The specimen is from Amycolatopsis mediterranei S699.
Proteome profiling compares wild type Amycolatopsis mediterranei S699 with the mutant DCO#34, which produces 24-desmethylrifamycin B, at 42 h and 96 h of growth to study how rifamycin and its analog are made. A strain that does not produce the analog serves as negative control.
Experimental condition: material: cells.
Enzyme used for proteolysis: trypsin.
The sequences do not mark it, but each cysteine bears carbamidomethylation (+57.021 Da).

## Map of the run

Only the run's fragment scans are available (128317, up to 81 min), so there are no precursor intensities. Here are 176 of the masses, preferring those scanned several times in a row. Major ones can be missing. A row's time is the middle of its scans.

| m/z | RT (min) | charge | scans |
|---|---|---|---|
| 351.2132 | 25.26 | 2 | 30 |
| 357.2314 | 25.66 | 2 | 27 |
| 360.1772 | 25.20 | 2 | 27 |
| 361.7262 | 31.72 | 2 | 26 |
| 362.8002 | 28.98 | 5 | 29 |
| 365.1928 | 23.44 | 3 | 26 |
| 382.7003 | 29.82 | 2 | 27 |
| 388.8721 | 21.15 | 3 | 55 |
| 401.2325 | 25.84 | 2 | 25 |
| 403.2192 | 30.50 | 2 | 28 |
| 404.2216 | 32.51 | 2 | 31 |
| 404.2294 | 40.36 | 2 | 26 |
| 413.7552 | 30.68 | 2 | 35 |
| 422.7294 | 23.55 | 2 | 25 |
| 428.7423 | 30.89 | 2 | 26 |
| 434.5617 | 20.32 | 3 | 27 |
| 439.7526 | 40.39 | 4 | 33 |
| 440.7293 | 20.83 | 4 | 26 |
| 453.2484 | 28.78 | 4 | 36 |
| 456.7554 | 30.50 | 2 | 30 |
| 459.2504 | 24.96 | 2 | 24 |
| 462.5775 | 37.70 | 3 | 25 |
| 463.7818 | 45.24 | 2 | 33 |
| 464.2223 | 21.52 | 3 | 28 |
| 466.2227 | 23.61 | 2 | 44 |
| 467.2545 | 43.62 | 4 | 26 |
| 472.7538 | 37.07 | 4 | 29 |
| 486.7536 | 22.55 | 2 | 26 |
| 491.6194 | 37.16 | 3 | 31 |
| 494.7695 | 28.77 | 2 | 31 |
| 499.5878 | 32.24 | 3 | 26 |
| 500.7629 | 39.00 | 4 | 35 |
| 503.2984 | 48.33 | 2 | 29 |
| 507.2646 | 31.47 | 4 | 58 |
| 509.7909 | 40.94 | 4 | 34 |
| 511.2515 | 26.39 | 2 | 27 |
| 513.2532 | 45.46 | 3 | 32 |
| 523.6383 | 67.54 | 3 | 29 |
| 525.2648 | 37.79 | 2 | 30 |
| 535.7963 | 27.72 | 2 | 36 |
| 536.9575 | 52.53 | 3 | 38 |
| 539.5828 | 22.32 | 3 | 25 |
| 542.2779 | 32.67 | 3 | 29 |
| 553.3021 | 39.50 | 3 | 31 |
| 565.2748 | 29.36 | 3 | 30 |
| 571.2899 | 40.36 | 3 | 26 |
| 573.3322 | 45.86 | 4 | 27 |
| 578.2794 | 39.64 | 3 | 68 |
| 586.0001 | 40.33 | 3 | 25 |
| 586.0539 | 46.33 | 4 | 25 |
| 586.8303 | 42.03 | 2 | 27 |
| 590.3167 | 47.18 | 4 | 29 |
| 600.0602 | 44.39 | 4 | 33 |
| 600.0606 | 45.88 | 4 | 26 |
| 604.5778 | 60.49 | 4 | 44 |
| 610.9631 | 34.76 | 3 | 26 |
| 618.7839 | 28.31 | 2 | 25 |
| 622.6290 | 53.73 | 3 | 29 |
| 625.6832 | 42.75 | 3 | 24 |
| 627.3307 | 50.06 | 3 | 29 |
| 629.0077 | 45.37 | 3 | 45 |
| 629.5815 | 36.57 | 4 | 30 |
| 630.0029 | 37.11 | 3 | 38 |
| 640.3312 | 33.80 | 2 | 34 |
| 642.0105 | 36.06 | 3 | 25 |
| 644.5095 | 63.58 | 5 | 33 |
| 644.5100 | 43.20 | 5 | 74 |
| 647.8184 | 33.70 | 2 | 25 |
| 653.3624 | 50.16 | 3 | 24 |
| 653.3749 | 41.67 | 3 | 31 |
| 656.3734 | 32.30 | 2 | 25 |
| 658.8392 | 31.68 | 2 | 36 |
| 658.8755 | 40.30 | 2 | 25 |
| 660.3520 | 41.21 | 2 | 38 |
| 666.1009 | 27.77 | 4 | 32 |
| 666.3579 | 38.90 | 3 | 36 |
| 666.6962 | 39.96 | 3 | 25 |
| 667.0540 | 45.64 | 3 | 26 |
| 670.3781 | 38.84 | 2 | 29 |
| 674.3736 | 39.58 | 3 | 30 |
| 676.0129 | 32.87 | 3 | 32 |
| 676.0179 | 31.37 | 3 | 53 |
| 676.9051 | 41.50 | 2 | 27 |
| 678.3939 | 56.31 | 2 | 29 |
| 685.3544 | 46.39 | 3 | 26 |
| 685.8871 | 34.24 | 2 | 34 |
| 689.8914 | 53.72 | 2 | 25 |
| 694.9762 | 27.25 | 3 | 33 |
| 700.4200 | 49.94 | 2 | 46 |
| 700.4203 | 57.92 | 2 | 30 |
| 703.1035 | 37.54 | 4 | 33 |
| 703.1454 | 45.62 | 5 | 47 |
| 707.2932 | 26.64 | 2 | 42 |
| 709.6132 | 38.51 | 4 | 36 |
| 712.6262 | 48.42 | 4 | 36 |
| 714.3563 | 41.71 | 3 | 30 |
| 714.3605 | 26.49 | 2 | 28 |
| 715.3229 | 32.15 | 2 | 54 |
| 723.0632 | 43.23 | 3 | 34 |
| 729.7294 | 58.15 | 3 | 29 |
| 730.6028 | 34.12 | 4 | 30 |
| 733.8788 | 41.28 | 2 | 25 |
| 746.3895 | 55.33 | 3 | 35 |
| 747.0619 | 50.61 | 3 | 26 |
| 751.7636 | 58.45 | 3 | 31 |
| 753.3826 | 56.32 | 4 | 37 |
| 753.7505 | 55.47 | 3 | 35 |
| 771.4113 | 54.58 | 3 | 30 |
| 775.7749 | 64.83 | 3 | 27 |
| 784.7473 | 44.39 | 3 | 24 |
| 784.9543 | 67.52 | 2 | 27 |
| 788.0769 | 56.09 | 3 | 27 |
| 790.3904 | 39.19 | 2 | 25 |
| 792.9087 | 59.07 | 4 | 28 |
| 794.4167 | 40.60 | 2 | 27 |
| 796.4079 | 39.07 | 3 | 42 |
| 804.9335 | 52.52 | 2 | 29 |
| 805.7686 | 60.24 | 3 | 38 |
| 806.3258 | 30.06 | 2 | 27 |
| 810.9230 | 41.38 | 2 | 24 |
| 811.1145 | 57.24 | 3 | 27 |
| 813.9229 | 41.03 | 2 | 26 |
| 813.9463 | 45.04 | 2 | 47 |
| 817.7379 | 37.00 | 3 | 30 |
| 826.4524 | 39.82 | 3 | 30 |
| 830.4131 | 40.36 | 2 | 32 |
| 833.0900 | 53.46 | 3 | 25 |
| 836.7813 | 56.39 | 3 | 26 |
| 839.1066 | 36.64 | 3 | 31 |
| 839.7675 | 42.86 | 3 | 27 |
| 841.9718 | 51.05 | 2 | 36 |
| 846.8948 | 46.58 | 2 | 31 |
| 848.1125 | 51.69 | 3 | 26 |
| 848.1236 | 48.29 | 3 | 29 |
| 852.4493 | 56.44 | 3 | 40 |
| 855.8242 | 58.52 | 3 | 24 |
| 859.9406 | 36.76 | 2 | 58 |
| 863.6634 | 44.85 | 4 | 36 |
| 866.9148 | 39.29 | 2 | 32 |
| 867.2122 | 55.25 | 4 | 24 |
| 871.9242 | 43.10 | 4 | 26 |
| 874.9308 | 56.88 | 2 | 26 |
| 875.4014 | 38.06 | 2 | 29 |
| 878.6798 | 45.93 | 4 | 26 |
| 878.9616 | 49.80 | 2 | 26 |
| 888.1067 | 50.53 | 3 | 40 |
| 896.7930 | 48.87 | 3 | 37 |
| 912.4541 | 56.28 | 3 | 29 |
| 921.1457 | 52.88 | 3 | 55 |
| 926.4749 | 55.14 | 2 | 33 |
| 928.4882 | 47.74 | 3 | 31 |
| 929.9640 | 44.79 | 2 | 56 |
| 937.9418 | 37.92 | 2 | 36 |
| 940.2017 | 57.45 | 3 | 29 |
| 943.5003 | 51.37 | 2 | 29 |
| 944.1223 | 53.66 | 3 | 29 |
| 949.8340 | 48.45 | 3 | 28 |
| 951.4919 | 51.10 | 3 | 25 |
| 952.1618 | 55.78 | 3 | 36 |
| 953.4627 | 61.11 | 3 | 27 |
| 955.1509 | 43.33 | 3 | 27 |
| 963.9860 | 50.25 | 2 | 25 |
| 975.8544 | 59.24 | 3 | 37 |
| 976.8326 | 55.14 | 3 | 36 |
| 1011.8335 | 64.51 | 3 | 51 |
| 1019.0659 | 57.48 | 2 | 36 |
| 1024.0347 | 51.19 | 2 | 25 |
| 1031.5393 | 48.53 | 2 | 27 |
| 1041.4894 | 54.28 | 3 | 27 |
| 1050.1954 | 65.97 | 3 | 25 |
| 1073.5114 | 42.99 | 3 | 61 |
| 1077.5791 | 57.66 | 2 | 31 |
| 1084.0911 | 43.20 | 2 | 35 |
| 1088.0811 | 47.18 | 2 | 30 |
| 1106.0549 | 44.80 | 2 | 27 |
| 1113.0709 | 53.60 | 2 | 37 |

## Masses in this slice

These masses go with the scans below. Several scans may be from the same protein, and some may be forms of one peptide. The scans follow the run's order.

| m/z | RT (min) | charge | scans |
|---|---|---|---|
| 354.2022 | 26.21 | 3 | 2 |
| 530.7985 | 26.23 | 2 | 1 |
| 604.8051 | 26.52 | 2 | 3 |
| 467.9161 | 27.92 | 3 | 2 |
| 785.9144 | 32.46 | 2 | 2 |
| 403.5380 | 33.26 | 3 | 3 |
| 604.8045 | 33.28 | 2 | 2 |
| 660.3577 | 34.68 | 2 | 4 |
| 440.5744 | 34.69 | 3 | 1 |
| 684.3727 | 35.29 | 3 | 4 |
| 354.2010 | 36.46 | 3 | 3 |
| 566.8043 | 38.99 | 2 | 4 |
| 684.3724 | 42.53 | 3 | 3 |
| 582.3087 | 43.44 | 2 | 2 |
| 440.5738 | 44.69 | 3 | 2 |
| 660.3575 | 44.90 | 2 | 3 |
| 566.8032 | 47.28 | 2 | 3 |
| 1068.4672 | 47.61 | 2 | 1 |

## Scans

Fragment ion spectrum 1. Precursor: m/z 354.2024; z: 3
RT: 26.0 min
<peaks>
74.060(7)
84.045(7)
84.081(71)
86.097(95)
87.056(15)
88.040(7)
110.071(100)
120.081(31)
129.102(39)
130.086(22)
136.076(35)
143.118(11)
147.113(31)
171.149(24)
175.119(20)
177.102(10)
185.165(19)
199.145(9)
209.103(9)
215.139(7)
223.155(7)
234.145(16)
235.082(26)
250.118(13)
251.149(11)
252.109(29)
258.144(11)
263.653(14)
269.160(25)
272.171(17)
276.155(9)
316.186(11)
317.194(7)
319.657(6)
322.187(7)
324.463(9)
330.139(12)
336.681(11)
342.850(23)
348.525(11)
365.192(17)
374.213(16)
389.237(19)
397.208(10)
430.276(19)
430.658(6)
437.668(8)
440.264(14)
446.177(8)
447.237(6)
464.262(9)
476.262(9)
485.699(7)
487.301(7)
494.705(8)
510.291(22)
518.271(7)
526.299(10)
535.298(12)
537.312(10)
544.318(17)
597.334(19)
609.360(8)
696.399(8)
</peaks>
Fragment assignments: 74.060: y1++; 84.045: imm. E-H2O; 84.081: imm. K-NH3; 86.097: imm. L/I; 87.056: a1; 110.071: imm. H; 129.102: y1-H2O; 130.086: y1-NH3; 147.113: y1; 209.103: int(AH); 223.155: int(HL-CO); 235.082: b2-NH3; 251.149: int(HL); 252.109: b2; 258.144: y2-H2O; 263.653: y4++; 276.155: y2; 316.186: y8+++; 322.187: int(AHL); 336.681: b6++; 348.525: parent-NH3+++; 365.192: b3; 389.237: y3; 447.237: b4-NH3; 464.262: b4; 518.271: b5-NH3; 526.299: y4; 535.298: b5; 597.334: y5; 696.399: y6
Ranked matches:
  NHLVAHLEK [99%]
Protein: Ribose-5-phosphate isomerase B (RAM_34950, A0A9R0UC65)

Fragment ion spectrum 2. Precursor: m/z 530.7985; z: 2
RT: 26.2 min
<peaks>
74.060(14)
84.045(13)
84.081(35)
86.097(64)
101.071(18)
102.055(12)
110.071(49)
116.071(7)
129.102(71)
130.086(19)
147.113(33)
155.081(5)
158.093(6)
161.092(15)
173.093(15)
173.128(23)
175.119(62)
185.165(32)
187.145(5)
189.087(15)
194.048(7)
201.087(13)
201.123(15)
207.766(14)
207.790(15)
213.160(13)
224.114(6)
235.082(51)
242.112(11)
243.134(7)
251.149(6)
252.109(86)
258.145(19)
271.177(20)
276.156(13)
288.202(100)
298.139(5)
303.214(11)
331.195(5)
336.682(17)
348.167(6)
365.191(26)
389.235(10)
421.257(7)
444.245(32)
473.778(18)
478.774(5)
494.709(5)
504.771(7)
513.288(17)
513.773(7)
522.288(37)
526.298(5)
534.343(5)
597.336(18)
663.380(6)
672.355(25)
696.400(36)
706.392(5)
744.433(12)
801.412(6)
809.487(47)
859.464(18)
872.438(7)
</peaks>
The same neutral mass as scan 1, at another charge and at about the same time. The peaks in common include that scan's b3, b6++, y1, y2, y3, y4, y5 and y6.
Fragment assignments: 84.045: imm. E-H2O; 84.081: imm. K-NH3; 86.097: imm. L/I; 102.055: imm. E; 110.071: imm. H; 129.102: y1-H2O; 130.086: y1-NH3; 147.113: y1; 185.165: int(LV-CO); 213.160: int(LV); 224.114: a2; 235.082: b2-NH3; 243.134: int(LE); 251.149: int(HL); 252.109: b2; 258.145: y2-H2O; 276.156: y2; 336.682: b6++; 348.167: b3-NH3; 365.191: b3; 389.235: y3; 421.257: int(HLVA); 473.778: y8++; 522.288: parent-NH3++; 526.298: y4; 597.336: y5; 672.355: b6; 696.400: y6; 809.487: y7
Ranked matches:
  NHLVAHLEK [99%]
Protein: Ribose-5-phosphate isomerase B (RAM_34950, A0A9R0UC65)

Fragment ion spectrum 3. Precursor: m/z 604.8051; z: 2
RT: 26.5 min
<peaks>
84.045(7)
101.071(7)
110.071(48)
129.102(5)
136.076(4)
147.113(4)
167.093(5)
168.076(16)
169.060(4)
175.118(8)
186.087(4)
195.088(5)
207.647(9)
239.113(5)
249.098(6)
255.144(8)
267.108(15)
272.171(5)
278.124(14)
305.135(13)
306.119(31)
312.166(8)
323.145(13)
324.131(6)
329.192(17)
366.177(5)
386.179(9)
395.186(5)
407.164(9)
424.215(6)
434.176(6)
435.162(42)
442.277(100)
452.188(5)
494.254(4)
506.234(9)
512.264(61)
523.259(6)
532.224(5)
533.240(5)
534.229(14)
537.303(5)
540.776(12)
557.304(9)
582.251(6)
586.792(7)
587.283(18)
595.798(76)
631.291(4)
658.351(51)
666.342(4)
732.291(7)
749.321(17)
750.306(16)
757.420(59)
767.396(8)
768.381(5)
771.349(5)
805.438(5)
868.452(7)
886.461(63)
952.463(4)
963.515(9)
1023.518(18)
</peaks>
Fragment assignments: 84.045: imm. E-H2O; 101.071: a1; 110.071: imm. H; 167.093: int(GH-CO); 168.076: b2-H2O; 169.060: b2-NH3; 175.118: y1; 186.087: b2; 195.088: int(GH); 239.113: int(HE-CO); 249.098: int(HE-H2O); 255.144: y2-NH3; 267.108: int(HE); 272.171: y2; 305.135: b3-H2O; 306.119: b3-NH3; 312.166: y3-NH3; 323.145: b3; 324.131: int(GHE); 329.192: y3; 366.177: int(HEV); 434.176: b4-H2O; 435.162: b4-NH3; 442.277: y4; 452.188: b4; 512.264: y9++; 533.240: b5-H2O; 534.229: b5-NH3; 540.776: y10++; 557.304: y5; 595.798: parent-H2O++; 658.351: y6; 749.321: b7-H2O; 750.306: b7-NH3; 757.420: y7; 868.452: y8-H2O; 886.461: y8; 1023.518: y9
Ranked matches:
  QGHEVTDIGPR [99%]
Protein: Ribose-5-phosphate isomerase B (RAM_34950, A0A9R0UC65)

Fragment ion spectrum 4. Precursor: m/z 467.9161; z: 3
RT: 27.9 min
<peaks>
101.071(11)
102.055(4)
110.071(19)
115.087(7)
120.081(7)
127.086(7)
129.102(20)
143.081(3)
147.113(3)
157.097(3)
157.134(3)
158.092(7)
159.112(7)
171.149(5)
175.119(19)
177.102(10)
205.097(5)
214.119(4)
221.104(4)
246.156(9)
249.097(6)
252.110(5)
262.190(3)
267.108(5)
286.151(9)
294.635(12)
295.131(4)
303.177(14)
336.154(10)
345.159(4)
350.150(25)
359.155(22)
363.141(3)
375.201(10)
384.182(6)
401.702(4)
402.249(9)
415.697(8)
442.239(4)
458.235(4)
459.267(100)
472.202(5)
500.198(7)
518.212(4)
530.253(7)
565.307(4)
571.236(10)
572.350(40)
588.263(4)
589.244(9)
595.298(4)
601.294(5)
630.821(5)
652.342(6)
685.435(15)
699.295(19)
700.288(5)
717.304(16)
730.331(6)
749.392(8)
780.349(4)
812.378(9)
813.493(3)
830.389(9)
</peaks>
Fragment assignments: 101.071: imm. Q; 102.055: a1; 110.071: imm. H; 129.102: int(GV-CO); 157.097: int(GV); 158.092: y1-NH3; 175.119: y1; 214.119: int(GVG); 246.156: y2; 249.097: b2-H2O; 252.110: int(HN); 267.108: b2; 286.151: y3-NH3; 303.177: y3; 350.150: b6-H2O++; 359.155: b6++; 363.141: b3-H2O; 402.249: y4; 415.697: b7++; 442.239: y5-NH3; 459.267: y5; 500.198: b4-H2O; 518.212: b4; 571.236: b5-H2O; 572.350: y6; 589.244: b5; 685.435: y7; 699.295: b6-H2O; 717.304: b6; 812.378: b7-H2O; 813.493: y8; 830.389: b7
Ranked matches:
  EHNHAQLIGVGAR [99%]
Protein: Ribose-5-phosphate isomerase B (RAM_34950, A0A9R0UC65)

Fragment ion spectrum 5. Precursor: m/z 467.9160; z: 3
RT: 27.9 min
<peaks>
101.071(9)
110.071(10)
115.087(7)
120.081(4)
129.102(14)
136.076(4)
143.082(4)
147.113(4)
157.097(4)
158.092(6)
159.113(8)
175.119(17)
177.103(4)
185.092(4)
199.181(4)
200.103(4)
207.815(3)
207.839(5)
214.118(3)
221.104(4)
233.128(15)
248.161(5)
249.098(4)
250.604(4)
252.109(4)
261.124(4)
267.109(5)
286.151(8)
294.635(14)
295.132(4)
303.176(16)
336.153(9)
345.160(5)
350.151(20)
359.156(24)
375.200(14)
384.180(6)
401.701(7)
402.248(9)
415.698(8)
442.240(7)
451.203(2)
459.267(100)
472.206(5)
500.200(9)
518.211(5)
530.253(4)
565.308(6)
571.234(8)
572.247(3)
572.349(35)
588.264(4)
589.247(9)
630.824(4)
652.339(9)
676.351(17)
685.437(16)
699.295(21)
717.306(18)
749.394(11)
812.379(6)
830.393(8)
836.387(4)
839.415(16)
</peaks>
Same precursor as scan 4 and at about the same time. Recurring here: that scan's b7, b7++, y1, y3, y4, y5, y6 and y7.
Fragment assignments: 101.071: imm. Q; 110.071: imm. H; 129.102: int(GV-CO); 157.097: int(GV); 158.092: y1-NH3; 175.119: y1; 200.103: int(AQ); 214.118: int(GVG); 249.098: b2-H2O; 250.604: b4-H2O++; 252.109: int(HN); 267.109: b2; 286.151: y3-NH3; 303.176: y3; 350.151: b6-H2O++; 359.156: b6++; 402.248: y4; 415.698: b7++; 442.240: y5-NH3; 451.203: int(NHAQ); 459.267: y5; 500.200: b4-H2O; 518.211: b4; 571.234: b5-H2O; 572.349: y6; 589.247: b5; 685.437: y7; 699.295: b6-H2O; 717.306: b6; 812.379: b7-H2O; 830.393: b7
Ranked matches:
  EHNHAQLIGVGAR [99%]
Protein: Ribose-5-phosphate isomerase B (RAM_34950, A0A9R0UC65)

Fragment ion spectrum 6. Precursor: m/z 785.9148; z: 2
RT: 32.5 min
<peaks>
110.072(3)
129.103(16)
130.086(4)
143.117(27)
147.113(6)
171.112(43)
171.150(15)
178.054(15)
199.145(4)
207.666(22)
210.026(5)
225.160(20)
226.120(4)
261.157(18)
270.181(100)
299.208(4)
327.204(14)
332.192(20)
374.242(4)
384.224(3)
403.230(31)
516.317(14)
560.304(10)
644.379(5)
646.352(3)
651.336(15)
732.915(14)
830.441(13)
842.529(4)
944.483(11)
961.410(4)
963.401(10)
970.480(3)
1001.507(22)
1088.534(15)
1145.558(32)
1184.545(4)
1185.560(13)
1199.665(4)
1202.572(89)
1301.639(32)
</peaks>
Fragment assignments: 129.103: y1-H2O; 130.086: y1-NH3; 143.117: a2; 147.113: y1; 171.112: b2; 171.150: int(VV-CO); 199.145: int(VV); 261.157: y2; 270.181: b3; 332.192: y3; 384.224: int(QIAA); 403.230: y4; 516.317: y5; 644.379: y6; 651.336: y14++; 830.441: y8; 944.483: y9; 1001.507: y10; 1088.534: y11; 1145.558: y12; 1184.545: y13-H2O; 1185.560: y13-NH3; 1202.572: y13; 1301.639: y14
Ranked matches:
  GIVVGGSGNGEQIAANK [99%]
Protein: Ribose-5-phosphate isomerase B (RAM_34950, A0A9R0UC65)

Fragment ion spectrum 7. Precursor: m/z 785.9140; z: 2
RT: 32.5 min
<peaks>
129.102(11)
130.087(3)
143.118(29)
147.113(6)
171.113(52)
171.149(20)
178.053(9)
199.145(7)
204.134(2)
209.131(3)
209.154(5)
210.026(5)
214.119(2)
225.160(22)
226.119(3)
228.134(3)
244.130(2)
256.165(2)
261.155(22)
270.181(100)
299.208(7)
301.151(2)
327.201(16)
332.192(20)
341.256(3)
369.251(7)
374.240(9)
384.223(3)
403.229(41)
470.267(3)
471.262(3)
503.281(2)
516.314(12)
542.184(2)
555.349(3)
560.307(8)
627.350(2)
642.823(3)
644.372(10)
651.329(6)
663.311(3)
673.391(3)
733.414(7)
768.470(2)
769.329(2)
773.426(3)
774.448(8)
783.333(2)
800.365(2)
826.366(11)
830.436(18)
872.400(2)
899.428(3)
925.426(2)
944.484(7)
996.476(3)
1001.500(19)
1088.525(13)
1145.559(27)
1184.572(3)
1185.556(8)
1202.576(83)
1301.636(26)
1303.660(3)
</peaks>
Same precursor as scan 6 and at about the same time. The peaks in common include scan 6's y8, y9, y10, y11, y12, y13, y14 and y14++.
Fragment assignments: 129.102: y1-H2O; 130.087: y1-NH3; 143.118: a2; 147.113: y1; 171.113: b2; 171.149: int(VV-CO); 199.145: int(VV); 214.119: int(VGG); 244.130: y2-NH3; 256.165: int(VVG); 261.155: y2; 270.181: b3; 301.151: int(VGGS); 332.192: y3; 341.256: a4; 369.251: b4; 384.223: int(QIAA); 403.229: y4; 516.314: y5; 627.350: b8; 644.372: y6; 651.329: y14++; 830.436: y8; 944.484: y9; 1001.500: y10; 1088.525: y11; 1145.559: y12; 1184.572: y13-H2O; 1185.556: y13-NH3; 1202.576: y13; 1301.636: y14
Ranked matches:
  GIVVGGSGNGEQIAANK [99%]
Protein: Ribose-5-phosphate isomerase B (RAM_34950, A0A9R0UC65)

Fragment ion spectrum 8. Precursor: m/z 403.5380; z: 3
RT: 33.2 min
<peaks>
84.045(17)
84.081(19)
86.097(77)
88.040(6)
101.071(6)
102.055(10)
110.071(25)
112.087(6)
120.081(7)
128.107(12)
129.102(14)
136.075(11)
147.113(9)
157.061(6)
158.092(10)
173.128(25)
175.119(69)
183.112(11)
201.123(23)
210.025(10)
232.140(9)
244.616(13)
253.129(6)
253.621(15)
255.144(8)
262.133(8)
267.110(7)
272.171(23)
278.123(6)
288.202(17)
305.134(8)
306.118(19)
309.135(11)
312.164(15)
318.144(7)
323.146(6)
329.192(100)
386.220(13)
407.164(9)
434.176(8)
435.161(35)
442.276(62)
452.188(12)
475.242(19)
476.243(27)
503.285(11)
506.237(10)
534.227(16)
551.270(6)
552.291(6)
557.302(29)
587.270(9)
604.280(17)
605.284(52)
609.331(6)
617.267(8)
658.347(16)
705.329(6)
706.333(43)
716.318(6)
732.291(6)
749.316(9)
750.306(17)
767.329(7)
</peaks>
The same neutral mass as scan 3, at another charge, but 7 min later. The peaks in common include that scan's b3, b4, y1, y2, y3, y4, y5 and y6.
Fragment assignments: 84.045: imm. E-H2O; 86.097: imm. L/I; 88.040: imm. D; 101.071: a1; 102.055: imm. E; 110.071: imm. H; 112.087: imm. R-NH3; 158.092: a2; 173.128: int(VT-CO); 175.119: y1; 183.112: int(VT-H2O); 201.123: int(VT); 255.144: y2-NH3; 267.110: int(HE); 272.171: y2; 305.134: b3-H2O; 306.118: b3-NH3; 312.164: y3-NH3; 318.144: b6-NH3++; 323.146: b3; 329.192: y3; 434.176: b4-H2O; 435.161: b4-NH3; 442.276: y4; 452.188: b4; 534.227: b5-NH3; 557.302: y5; 658.347: y6; 749.316: b7-H2O; 750.306: b7-NH3; 767.329: b7
Ranked matches:
  QGHEVTDIGPR [99%]
Protein: Ribose-5-phosphate isomerase B (RAM_34950, A0A9R0UC65)

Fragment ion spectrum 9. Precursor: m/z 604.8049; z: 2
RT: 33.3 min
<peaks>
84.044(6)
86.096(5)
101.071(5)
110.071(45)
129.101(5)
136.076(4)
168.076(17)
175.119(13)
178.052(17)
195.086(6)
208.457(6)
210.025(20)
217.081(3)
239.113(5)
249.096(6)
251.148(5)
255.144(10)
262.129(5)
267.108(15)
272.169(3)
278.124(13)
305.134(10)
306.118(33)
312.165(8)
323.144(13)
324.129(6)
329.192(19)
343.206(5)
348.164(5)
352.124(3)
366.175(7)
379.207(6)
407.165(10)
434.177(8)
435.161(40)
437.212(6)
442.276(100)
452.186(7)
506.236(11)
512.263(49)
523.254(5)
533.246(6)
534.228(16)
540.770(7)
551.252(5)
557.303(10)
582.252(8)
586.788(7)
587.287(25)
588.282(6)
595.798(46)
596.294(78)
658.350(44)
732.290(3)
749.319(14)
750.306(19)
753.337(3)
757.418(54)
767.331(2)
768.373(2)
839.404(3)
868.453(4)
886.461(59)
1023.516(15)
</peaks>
Same precursor as scan 3, but 7 min later. Shared peaks include that scan's y4, y5, y6, y7, y8, y9, y9++ and y10++.
Fragment assignments: 84.044: imm. E-H2O; 86.096: imm. L/I; 101.071: a1; 110.071: imm. H; 168.076: b2-H2O; 175.119: y1; 195.086: int(GH); 217.081: int(TD); 239.113: int(HE-CO); 249.096: int(HE-H2O); 255.144: y2-NH3; 267.108: int(HE); 272.169: y2; 305.134: b3-H2O; 306.118: b3-NH3; 312.165: y3-NH3; 323.144: b3; 324.129: int(GHE); 329.192: y3; 348.164: int(HEV-H2O); 366.175: int(HEV); 379.207: y7++; 434.177: b4-H2O; 435.161: b4-NH3; 442.276: y4; 452.186: b4; 512.263: y9++; 533.246: b5-H2O; 534.228: b5-NH3; 540.770: y10++; 551.252: b5; 557.303: y5; 595.798: parent-H2O++; 596.294: parent-NH3++; 658.350: y6; 749.319: b7-H2O; 750.306: b7-NH3; 757.418: y7; 767.331: b7; 868.453: y8-H2O; 886.461: y8; 1023.516: y9
Ranked matches:
  QGHEVTDIGPR [99%]
Protein: Ribose-5-phosphate isomerase B (RAM_34950, A0A9R0UC65)

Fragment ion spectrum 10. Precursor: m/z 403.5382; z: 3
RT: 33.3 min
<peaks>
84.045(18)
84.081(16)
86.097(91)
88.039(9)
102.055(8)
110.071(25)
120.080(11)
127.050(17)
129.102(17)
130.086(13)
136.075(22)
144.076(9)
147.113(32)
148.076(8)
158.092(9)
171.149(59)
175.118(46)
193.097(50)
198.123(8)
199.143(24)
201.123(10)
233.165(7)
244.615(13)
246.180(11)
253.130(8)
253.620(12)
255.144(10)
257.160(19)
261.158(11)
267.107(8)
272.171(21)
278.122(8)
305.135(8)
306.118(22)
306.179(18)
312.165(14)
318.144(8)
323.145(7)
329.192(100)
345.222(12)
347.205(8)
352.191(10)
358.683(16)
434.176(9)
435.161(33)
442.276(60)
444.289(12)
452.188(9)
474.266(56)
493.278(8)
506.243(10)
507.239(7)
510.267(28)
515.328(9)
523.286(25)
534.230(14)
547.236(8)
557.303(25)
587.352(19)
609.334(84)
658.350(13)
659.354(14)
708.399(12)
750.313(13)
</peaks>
Same precursor as scan 8 and at about the same time. The peaks in common include that scan's b3, b4, y1, y2, y3, y4, y5 and y6.
Fragment assignments: 84.045: imm. E-H2O; 86.097: imm. L/I; 88.039: imm. D; 102.055: imm. E; 110.071: imm. H; 158.092: a2; 175.118: y1; 201.123: int(VT); 255.144: y2-NH3; 267.107: int(HE); 272.171: y2; 305.135: b3-H2O; 306.118: b3-NH3; 312.165: y3-NH3; 318.144: b6-NH3++; 323.145: b3; 329.192: y3; 434.176: b4-H2O; 435.161: b4-NH3; 442.276: y4; 452.188: b4; 534.230: b5-NH3; 557.303: y5; 658.350: y6
Ranked matches:
  QGHEVTDIGPR [99%]
Protein: Ribose-5-phosphate isomerase B (RAM_34950, A0A9R0UC65)

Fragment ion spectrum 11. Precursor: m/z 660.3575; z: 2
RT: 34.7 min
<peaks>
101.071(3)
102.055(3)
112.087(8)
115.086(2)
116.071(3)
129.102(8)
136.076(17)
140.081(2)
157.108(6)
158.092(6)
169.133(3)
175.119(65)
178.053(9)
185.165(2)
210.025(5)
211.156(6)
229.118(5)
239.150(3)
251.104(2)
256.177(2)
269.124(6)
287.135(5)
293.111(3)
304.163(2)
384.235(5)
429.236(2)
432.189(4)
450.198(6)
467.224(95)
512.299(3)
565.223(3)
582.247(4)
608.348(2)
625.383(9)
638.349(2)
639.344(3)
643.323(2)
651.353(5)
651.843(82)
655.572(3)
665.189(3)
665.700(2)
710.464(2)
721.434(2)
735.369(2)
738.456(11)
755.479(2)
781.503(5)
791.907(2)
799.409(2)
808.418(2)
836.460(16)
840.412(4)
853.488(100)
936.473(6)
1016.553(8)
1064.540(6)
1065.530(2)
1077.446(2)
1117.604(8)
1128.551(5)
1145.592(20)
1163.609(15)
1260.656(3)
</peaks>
Fragment assignments: 101.071: imm. Q; 102.055: imm. E; 112.087: imm. R-NH3; 136.076: imm. Y; 157.108: y1-H2O; 158.092: y1-NH3; 175.119: y1; 229.118: int(LD); 239.150: b2-NH3; 256.177: b2; 287.135: y2-NH3; 293.111: int(YE); 304.163: y2; 384.235: b3; 450.198: y3-NH3; 467.224: y3; 512.299: b4; 565.223: y4-NH3; 582.247: y4; 608.348: b5-NH3; 625.383: b5; 651.353: parent-H2O++; 651.843: parent-NH3++; 710.464: a6; 721.434: b6-NH3; 738.456: b6; 808.418: y6; 836.460: b7-NH3; 853.488: b7; 936.473: y7; 1016.553: b8; 1064.540: y8; 1117.604: a9; 1128.551: b9-NH3; 1145.592: b9; 1163.609: y9
Ranked matches:
  RVQQLLDYER [99%]
Protein: Ribose-5-phosphate isomerase B (RAM_34950, A0A9R0UC65)

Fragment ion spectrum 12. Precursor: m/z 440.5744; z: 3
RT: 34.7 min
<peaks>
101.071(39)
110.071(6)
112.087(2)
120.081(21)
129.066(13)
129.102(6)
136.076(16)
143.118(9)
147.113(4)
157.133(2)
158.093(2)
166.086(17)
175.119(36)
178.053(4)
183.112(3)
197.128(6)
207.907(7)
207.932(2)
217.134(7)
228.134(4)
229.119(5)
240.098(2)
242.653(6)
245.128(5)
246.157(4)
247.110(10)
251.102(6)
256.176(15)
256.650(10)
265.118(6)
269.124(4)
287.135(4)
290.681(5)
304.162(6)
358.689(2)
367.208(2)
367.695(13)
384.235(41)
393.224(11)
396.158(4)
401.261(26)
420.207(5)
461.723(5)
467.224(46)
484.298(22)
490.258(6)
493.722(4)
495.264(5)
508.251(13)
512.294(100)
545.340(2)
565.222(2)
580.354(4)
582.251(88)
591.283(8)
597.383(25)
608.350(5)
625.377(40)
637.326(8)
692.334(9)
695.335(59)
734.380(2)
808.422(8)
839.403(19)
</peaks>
The same neutral mass as scan 11, in a different charge state and at about the same time. The peaks in common include that scan's b3, b4, b5, y1, y2, y3, y4 and y6.
Fragment assignments: 101.071: imm. Q; 112.087: imm. R-NH3; 120.081: b2-NH3++; 136.076: imm. Y; 158.093: y1-NH3; 175.119: y1; 228.134: int(VQ); 229.119: int(LD); 256.176: b2; 256.650: b4++; 287.135: y2-NH3; 304.162: y2; 367.208: b3-NH3; 384.235: b3; 467.224: y3; 484.298: a4; 495.264: b4-NH3; 512.294: b4; 565.222: y4-NH3; 582.251: y4; 597.383: a5; 608.350: b5-NH3; 625.377: b5; 695.335: y5; 808.422: y6
Ranked matches:
  RVQQLLDYER [99%]
Protein: Ribose-5-phosphate isomerase B (RAM_34950, A0A9R0UC65)

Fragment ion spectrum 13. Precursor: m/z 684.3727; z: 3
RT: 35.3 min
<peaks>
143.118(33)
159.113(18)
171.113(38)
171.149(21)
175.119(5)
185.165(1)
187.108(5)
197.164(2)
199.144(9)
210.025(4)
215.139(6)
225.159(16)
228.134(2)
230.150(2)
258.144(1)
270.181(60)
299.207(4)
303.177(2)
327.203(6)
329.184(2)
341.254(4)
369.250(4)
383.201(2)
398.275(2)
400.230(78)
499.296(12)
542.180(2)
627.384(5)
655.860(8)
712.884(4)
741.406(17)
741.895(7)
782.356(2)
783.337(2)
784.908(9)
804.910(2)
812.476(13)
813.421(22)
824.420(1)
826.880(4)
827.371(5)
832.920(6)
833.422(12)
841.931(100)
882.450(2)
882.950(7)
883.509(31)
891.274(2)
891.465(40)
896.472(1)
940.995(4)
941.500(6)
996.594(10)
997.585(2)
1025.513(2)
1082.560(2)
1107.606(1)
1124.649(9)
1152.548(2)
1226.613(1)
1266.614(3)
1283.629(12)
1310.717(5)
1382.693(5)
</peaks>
Compared with scan 6, this peptide measures about 480.28 Da heavier. Recurring here: scan 6's b2 and b3. Shifted by that mass: that scan's y3 to 812.476 (y8 here), y4 to 883.509 (y9 here), y5 to 996.594 (y10 here), y6 to 1124.649 (y11 here), y8 to 1310.717 (y13 here).
Fragment assignments: 143.118: a2; 171.113: b2; 171.149: int(VV-CO); 175.119: y1; 199.144: int(VV); 270.181: b3; 303.177: y3; 341.254: a4; 369.250: b4; 383.201: y4-NH3; 400.230: y4; 499.296: y5; 655.860: y13++; 712.884: y14++; 784.908: y16++; 804.910: y17-NH3++; 812.476: y8; 813.421: y17++; 832.920: y18-H2O++; 833.422: y18-NH3++; 841.931: y18++; 882.950: y19-NH3++; 883.509: y9; 891.465: y19++; 940.995: y20++; 941.500: y20++ iso1; 996.594: y10; 1124.649: y11; 1310.717: y13
Ranked matches:
  GIVVGGSGNGEQIAANKVPGAR [99%]
Protein: Ribose-5-phosphate isomerase B (RAM_34950, A0A9R0UC65)

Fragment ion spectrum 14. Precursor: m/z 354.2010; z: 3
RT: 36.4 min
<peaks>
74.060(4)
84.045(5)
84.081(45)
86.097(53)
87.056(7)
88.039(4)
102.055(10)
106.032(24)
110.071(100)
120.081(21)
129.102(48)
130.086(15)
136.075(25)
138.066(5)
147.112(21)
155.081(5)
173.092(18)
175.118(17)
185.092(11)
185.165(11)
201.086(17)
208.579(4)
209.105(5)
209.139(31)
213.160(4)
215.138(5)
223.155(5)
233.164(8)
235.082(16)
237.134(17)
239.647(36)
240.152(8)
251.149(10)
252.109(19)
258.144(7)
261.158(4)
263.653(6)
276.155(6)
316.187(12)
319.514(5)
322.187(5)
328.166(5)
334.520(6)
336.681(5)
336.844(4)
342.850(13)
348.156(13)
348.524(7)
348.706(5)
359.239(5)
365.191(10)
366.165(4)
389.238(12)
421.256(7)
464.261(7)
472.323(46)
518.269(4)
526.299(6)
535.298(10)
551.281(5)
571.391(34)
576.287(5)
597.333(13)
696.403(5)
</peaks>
The same neutral mass as scan 2, at another charge, but 10 min later. The peaks in common include scan 2's b3, b6++, y1, y2, y3, y4, y5 and y6.
Fragment assignments: 74.060: y1++; 84.045: imm. E-H2O; 84.081: imm. K-NH3; 86.097: imm. L/I; 87.056: a1; 102.055: imm. E; 110.071: imm. H; 129.102: y1-H2O; 130.086: y1-NH3; 147.112: y1; 235.082: b2-NH3; 252.109: b2; 258.144: y2-H2O; 263.653: y4++; 276.155: y2; 316.187: y8+++; 322.187: int(AHL); 328.166: b6-NH3++; 336.681: b6++; 348.524: parent-NH3+++; 348.706: y6++; 365.191: b3; 389.238: y3; 421.256: int(HLVA); 464.261: b4; 518.269: b5-NH3; 526.299: y4; 535.298: b5; 597.333: y5; 696.403: y6
Ranked matches:
  NHLVAHLEK [99%]
Protein: Ribose-5-phosphate isomerase B (RAM_34950, A0A9R0UC65)

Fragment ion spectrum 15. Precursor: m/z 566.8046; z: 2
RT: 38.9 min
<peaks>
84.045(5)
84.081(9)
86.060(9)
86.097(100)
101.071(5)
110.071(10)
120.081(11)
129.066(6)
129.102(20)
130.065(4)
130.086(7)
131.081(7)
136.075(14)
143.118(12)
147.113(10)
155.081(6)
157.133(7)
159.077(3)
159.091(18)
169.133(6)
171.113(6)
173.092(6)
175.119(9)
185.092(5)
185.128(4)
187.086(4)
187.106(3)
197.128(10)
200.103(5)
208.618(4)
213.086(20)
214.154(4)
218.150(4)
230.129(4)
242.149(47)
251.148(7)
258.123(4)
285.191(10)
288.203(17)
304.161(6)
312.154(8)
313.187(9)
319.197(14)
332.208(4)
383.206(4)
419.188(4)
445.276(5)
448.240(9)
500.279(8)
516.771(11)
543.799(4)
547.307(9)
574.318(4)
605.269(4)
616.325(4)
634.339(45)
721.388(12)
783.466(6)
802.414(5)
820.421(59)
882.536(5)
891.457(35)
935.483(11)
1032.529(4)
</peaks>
Fragment assignments: 84.045: imm. E-H2O; 84.081: imm. K-NH3; 86.097: imm. L/I; 101.071: a2; 129.066: b2; 129.102: y1-H2O; 130.086: y1-NH3; 143.118: int(GL-CO); 147.113: y1; 155.081: int(TA-H2O); 157.133: int(LA-CO); 159.091: imm. W; 171.113: int(GL); 173.092: int(TA); 185.128: int(LA); 187.106: int(SV); 214.154: a3; 218.150: y2; 230.129: int(AW-CO); 242.149: b3; 258.123: int(AW); 285.191: a4; 313.187: b4; 319.197: y3; 448.240: y4; 547.307: y5; 616.325: y6-H2O; 634.339: y6; 802.414: y7-H2O; 820.421: y7; 891.457: y8
Ranked matches:
  AGLAWSVETAK [99%]
Protein: Ribose-5-phosphate isomerase B (RAM_34950, A0A9R0UC65)
Another precursor seems to contribute: VPDVFEAQVK [z=2] - 197.128: b2; 312.154: b3; 445.276: y4; 574.318: y5; 721.388: y6; 935.483: y8; 1032.529: y9

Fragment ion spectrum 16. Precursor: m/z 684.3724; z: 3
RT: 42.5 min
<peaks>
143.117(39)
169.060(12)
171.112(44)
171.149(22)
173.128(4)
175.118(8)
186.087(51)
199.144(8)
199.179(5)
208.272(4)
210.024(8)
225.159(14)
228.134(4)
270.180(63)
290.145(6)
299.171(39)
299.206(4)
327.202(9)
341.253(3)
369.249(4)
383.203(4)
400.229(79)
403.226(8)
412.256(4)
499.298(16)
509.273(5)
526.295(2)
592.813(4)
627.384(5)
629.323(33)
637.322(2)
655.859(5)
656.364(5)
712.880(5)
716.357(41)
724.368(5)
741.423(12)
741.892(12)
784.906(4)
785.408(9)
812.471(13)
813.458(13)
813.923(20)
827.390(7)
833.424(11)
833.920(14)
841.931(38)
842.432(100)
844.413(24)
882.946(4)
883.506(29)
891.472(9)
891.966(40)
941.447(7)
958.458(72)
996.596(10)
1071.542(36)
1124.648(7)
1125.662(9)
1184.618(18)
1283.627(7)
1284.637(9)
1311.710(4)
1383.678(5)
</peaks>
The same precursor as scan 13, but 7 min later. The peaks in common include that scan's y9, y10, y11, y13++, y14++, y16++, y18++ and y19++.
Fragment assignments: 143.117: a2; 171.112: b2; 175.118: y1; 270.180: b3; 341.253: a4; 369.249: b4; 383.203: y4-NH3; 400.229: y4; 499.298: y5; 627.384: y6; 655.859: y13++; 656.364: y13++ iso1; 712.880: y14++; 724.368: b9-NH3; 784.906: y16++; 812.471: y8; 833.424: y18-NH3++; 833.920: y18-NH3++ iso1; 841.931: y18++; 882.946: y19-NH3++; 883.506: y9; 891.472: y19++; 996.596: y10; 1124.648: y11
Ranked matches:
  GIVVGGSGNGEQIAANKVPGAR [99%]
Protein: Ribose-5-phosphate isomerase B (RAM_34950, A0A9R0UC65)

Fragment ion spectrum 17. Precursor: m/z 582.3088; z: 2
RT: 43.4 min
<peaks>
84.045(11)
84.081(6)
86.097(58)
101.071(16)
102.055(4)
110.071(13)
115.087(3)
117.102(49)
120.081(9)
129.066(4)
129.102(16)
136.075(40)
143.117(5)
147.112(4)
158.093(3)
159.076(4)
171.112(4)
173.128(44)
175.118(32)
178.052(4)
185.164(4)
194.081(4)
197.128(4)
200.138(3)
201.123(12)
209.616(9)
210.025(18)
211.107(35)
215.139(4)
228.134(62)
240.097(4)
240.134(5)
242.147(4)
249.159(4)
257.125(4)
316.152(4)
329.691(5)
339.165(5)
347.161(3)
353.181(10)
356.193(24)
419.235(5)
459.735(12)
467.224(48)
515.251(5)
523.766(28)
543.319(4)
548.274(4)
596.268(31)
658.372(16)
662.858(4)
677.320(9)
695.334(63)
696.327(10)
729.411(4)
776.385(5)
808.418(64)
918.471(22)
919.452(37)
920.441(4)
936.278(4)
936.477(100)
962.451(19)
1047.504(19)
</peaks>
Compared with scan 11, the neutral mass is about 156.10 Da lighter. The peaks in common include scan 11's y1, y3, y6 and y7. Shifted by that mass: scan 11's b3 to 228.134 (b2 here), b4 to 356.193 (b3 here).
Fragment assignments: 84.045: imm. E-H2O; 86.097: imm. L/I; 101.071: imm. Q; 102.055: imm. E; 136.075: imm. Y; 158.093: y1-NH3; 175.118: y1; 200.138: a2; 211.107: b2-NH3; 228.134: b2; 242.147: int(QL); 257.125: int(QQ); 339.165: b3-NH3; 356.193: b3; 459.735: y7-H2O++; 467.224: y3; 523.766: y8-H2O++; 677.320: y5-H2O; 695.334: y5; 808.418: y6; 918.471: y7-H2O; 919.452: y7-NH3; 936.477: y7; 1047.504: y8-NH3
Ranked matches:
  VQQLLDYER [99%]
Protein: Ribose-5-phosphate isomerase B (RAM_34950, A0A9R0UC65)

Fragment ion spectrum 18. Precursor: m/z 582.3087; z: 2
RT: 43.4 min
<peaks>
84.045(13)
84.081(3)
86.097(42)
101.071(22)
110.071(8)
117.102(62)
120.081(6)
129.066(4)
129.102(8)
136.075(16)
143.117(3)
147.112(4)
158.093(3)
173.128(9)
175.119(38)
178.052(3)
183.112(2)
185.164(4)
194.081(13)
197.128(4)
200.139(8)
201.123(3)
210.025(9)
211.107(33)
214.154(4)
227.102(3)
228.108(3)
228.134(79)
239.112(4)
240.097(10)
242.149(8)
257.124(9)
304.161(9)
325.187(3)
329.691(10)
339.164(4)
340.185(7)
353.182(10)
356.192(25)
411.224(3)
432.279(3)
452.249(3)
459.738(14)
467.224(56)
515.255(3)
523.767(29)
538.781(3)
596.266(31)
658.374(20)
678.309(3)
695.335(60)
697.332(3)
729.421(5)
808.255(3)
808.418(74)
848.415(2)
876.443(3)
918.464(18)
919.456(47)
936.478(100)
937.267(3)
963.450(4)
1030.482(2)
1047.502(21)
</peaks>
The same precursor as scan 17 and at about the same time. Recurring here: that scan's b2, b3, y1, y3, y5, y6 and y7.
Fragment assignments: 84.045: imm. E-H2O; 86.097: imm. L/I; 101.071: imm. Q; 136.075: imm. Y; 158.093: y1-NH3; 175.119: y1; 200.139: a2; 211.107: b2-NH3; 214.154: int(QL-CO); 228.134: b2; 242.149: int(QL); 257.124: int(QQ); 304.161: y2; 339.164: b3-NH3; 356.192: b3; 452.249: b4-NH3; 459.738: y7-H2O++; 467.224: y3; 523.767: y8-H2O++; 678.309: y5-NH3; 695.335: y5; 808.418: y6; 918.464: y7-H2O; 919.456: y7-NH3; 936.478: y7; 1047.502: y8-NH3
Ranked matches:
  VQQLLDYER [99%]
Protein: Ribose-5-phosphate isomerase B (RAM_34950, A0A9R0UC65)

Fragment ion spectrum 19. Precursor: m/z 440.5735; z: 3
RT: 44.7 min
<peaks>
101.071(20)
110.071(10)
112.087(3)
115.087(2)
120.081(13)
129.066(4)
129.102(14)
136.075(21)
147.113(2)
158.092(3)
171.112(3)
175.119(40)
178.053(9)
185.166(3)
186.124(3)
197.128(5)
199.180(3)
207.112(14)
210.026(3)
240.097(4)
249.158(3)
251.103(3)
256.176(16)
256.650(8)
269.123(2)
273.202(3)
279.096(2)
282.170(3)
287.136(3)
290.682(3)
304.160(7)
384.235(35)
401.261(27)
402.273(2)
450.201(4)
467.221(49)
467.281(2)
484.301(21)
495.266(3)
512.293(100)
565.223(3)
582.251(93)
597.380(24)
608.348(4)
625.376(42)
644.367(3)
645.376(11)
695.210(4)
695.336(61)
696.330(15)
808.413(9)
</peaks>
Same neutral mass as scan 11, in a different charge state, but 10 min later. The peaks in common include that scan's b3, b4, b5, y1, y2, y3, y4 and y6.
Fragment assignments: 101.071: imm. Q; 112.087: imm. R-NH3; 120.081: b2-NH3++; 136.075: imm. Y; 158.092: y1-NH3; 175.119: y1; 251.103: int(DY-CO); 256.176: b2; 256.650: b4++; 279.096: int(DY); 287.136: y2-NH3; 304.160: y2; 384.235: b3; 450.201: y3-NH3; 467.221: y3; 484.301: a4; 495.266: b4-NH3; 512.293: b4; 565.223: y4-NH3; 582.251: y4; 597.380: a5; 608.348: b5-NH3; 625.376: b5; 695.336: y5; 808.413: y6
Ranked matches:
  RVQQLLDYER [99%]
Protein: Ribose-5-phosphate isomerase B (RAM_34950, A0A9R0UC65)

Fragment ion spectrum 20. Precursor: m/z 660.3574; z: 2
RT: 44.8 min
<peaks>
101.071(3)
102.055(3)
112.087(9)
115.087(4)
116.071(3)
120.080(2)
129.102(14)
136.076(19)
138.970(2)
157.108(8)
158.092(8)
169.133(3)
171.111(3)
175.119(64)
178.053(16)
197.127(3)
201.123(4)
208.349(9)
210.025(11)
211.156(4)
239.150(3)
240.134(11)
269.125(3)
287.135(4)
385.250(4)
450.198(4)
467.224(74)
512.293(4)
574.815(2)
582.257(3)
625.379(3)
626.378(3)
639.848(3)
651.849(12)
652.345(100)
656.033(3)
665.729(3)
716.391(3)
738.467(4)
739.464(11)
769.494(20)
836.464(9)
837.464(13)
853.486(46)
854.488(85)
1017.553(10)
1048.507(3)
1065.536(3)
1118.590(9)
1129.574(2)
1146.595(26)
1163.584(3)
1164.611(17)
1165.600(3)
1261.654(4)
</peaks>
Same precursor as scan 11, but 10 min later. Recurring here: scan 11's b4, b5, b6, b7, y1, y3 and y4.
Fragment assignments: 101.071: imm. Q; 102.055: imm. E; 112.087: imm. R-NH3; 136.076: imm. Y; 157.108: y1-H2O; 158.092: y1-NH3; 175.119: y1; 239.150: b2-NH3; 287.135: y2-NH3; 450.198: y3-NH3; 467.224: y3; 512.293: b4; 582.257: y4; 625.379: b5; 651.849: parent-NH3++; 738.467: b6; 836.464: b7-NH3; 853.486: b7
Ranked matches:
  RVQQLLDYER [99%]
Protein: Ribose-5-phosphate isomerase B (RAM_34950, A0A9R0UC65)

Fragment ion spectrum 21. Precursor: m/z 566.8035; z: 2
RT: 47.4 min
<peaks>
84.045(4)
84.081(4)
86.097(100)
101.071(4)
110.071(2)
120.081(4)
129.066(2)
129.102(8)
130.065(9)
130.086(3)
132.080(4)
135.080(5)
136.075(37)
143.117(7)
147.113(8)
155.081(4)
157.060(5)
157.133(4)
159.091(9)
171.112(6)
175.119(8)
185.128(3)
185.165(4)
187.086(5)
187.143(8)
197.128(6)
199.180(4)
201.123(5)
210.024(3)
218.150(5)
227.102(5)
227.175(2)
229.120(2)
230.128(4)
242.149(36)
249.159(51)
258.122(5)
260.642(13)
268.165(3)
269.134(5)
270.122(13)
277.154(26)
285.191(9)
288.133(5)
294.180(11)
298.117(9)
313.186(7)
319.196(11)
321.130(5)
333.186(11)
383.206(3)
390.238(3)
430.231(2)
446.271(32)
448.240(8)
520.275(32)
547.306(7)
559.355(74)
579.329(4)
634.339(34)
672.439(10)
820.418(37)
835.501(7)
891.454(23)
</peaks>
Same precursor as scan 15, but 8 min later. The peaks in common include scan 15's y1, y2, y3, y4, y5, y6, y7 and y8.
Fragment assignments: 84.045: imm. E-H2O; 84.081: imm. K-NH3; 86.097: imm. L/I; 101.071: a2; 129.066: b2; 129.102: y1-H2O; 130.086: y1-NH3; 147.113: y1; 159.091: imm. W; 201.123: y2-NH3; 218.150: y2; 242.149: b3; 285.191: a4; 313.186: b4; 319.196: y3; 430.231: y4-H2O; 448.240: y4; 547.306: y5; 634.339: y6; 820.418: y7; 891.454: y8
Ranked matches:
  AGLAWSVETAK [99%]
Protein: Ribose-5-phosphate isomerase B (RAM_34950, A0A9R0UC65)

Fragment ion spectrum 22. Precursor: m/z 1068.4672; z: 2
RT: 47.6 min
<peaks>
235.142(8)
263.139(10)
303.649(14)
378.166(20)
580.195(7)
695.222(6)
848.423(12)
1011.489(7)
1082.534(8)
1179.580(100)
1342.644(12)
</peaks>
Fragment assignments: 235.142: a2; 263.139: b2; 378.166: b3; 848.423: y7; 1011.489: y8; 1082.534: y9; 1179.580: y10; 1342.644: y11
Ranked matches:
  VYDADDDYPAYCVETALR [90%]
Protein: Ribose-5-phosphate isomerase B (RAM_34950, A0A9R0UC65)

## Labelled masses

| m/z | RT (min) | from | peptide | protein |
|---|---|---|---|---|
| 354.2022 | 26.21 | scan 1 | NHLVAHLEK | Ribose-5-phosphate isomerase B (A0A9R0UC65) |
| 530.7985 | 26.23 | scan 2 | NHLVAHLEK | Ribose-5-phosphate isomerase B (A0A9R0UC65) |
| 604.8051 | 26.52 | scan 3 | QGHEVTDIGPR | Ribose-5-phosphate isomerase B (A0A9R0UC65) |
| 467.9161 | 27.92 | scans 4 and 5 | EHNHAQLIGVGAR | Ribose-5-phosphate isomerase B (A0A9R0UC65) |
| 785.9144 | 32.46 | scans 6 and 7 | GIVVGGSGNGEQIAANK | Ribose-5-phosphate isomerase B (A0A9R0UC65) |
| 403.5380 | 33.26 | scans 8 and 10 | QGHEVTDIGPR | Ribose-5-phosphate isomerase B (A0A9R0UC65) |
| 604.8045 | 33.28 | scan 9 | QGHEVTDIGPR | Ribose-5-phosphate isomerase B (A0A9R0UC65) |
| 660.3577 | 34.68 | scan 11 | RVQQLLDYER | Ribose-5-phosphate isomerase B (A0A9R0UC65) |
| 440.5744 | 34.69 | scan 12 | RVQQLLDYER | Ribose-5-phosphate isomerase B (A0A9R0UC65) |
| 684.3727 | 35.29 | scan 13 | GIVVGGSGNGEQIAANKVPGAR | Ribose-5-phosphate isomerase B (A0A9R0UC65) |
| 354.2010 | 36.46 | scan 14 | NHLVAHLEK | Ribose-5-phosphate isomerase B (A0A9R0UC65) |
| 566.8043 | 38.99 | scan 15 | AGLAWSVETAK | Ribose-5-phosphate isomerase B (A0A9R0UC65) |
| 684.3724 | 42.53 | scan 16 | GIVVGGSGNGEQIAANKVPGAR | Ribose-5-phosphate isomerase B (A0A9R0UC65) |
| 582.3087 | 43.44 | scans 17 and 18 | VQQLLDYER | Ribose-5-phosphate isomerase B (A0A9R0UC65) |
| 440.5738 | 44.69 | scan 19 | RVQQLLDYER | Ribose-5-phosphate isomerase B (A0A9R0UC65) |
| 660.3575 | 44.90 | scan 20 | RVQQLLDYER | Ribose-5-phosphate isomerase B (A0A9R0UC65) |
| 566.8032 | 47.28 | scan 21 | AGLAWSVETAK | Ribose-5-phosphate isomerase B (A0A9R0UC65) |
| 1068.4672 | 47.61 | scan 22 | VYDADDDYPAYCVETALR | Ribose-5-phosphate isomerase B (A0A9R0UC65) |

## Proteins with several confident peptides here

- Scans 1, 2, 3, 4, 5, 6, 7, 8, 9, 10, 11, 12, 13, 14, 15, 16, 17, 18, 19, 20, 21 and 22: 9 peptides of Ribose-5-phosphate isomerase B (RAM_34950, A0A9R0UC65). These scans cover residues 16-53, 62-94, 98-110 and 138-147 of its 157 residues.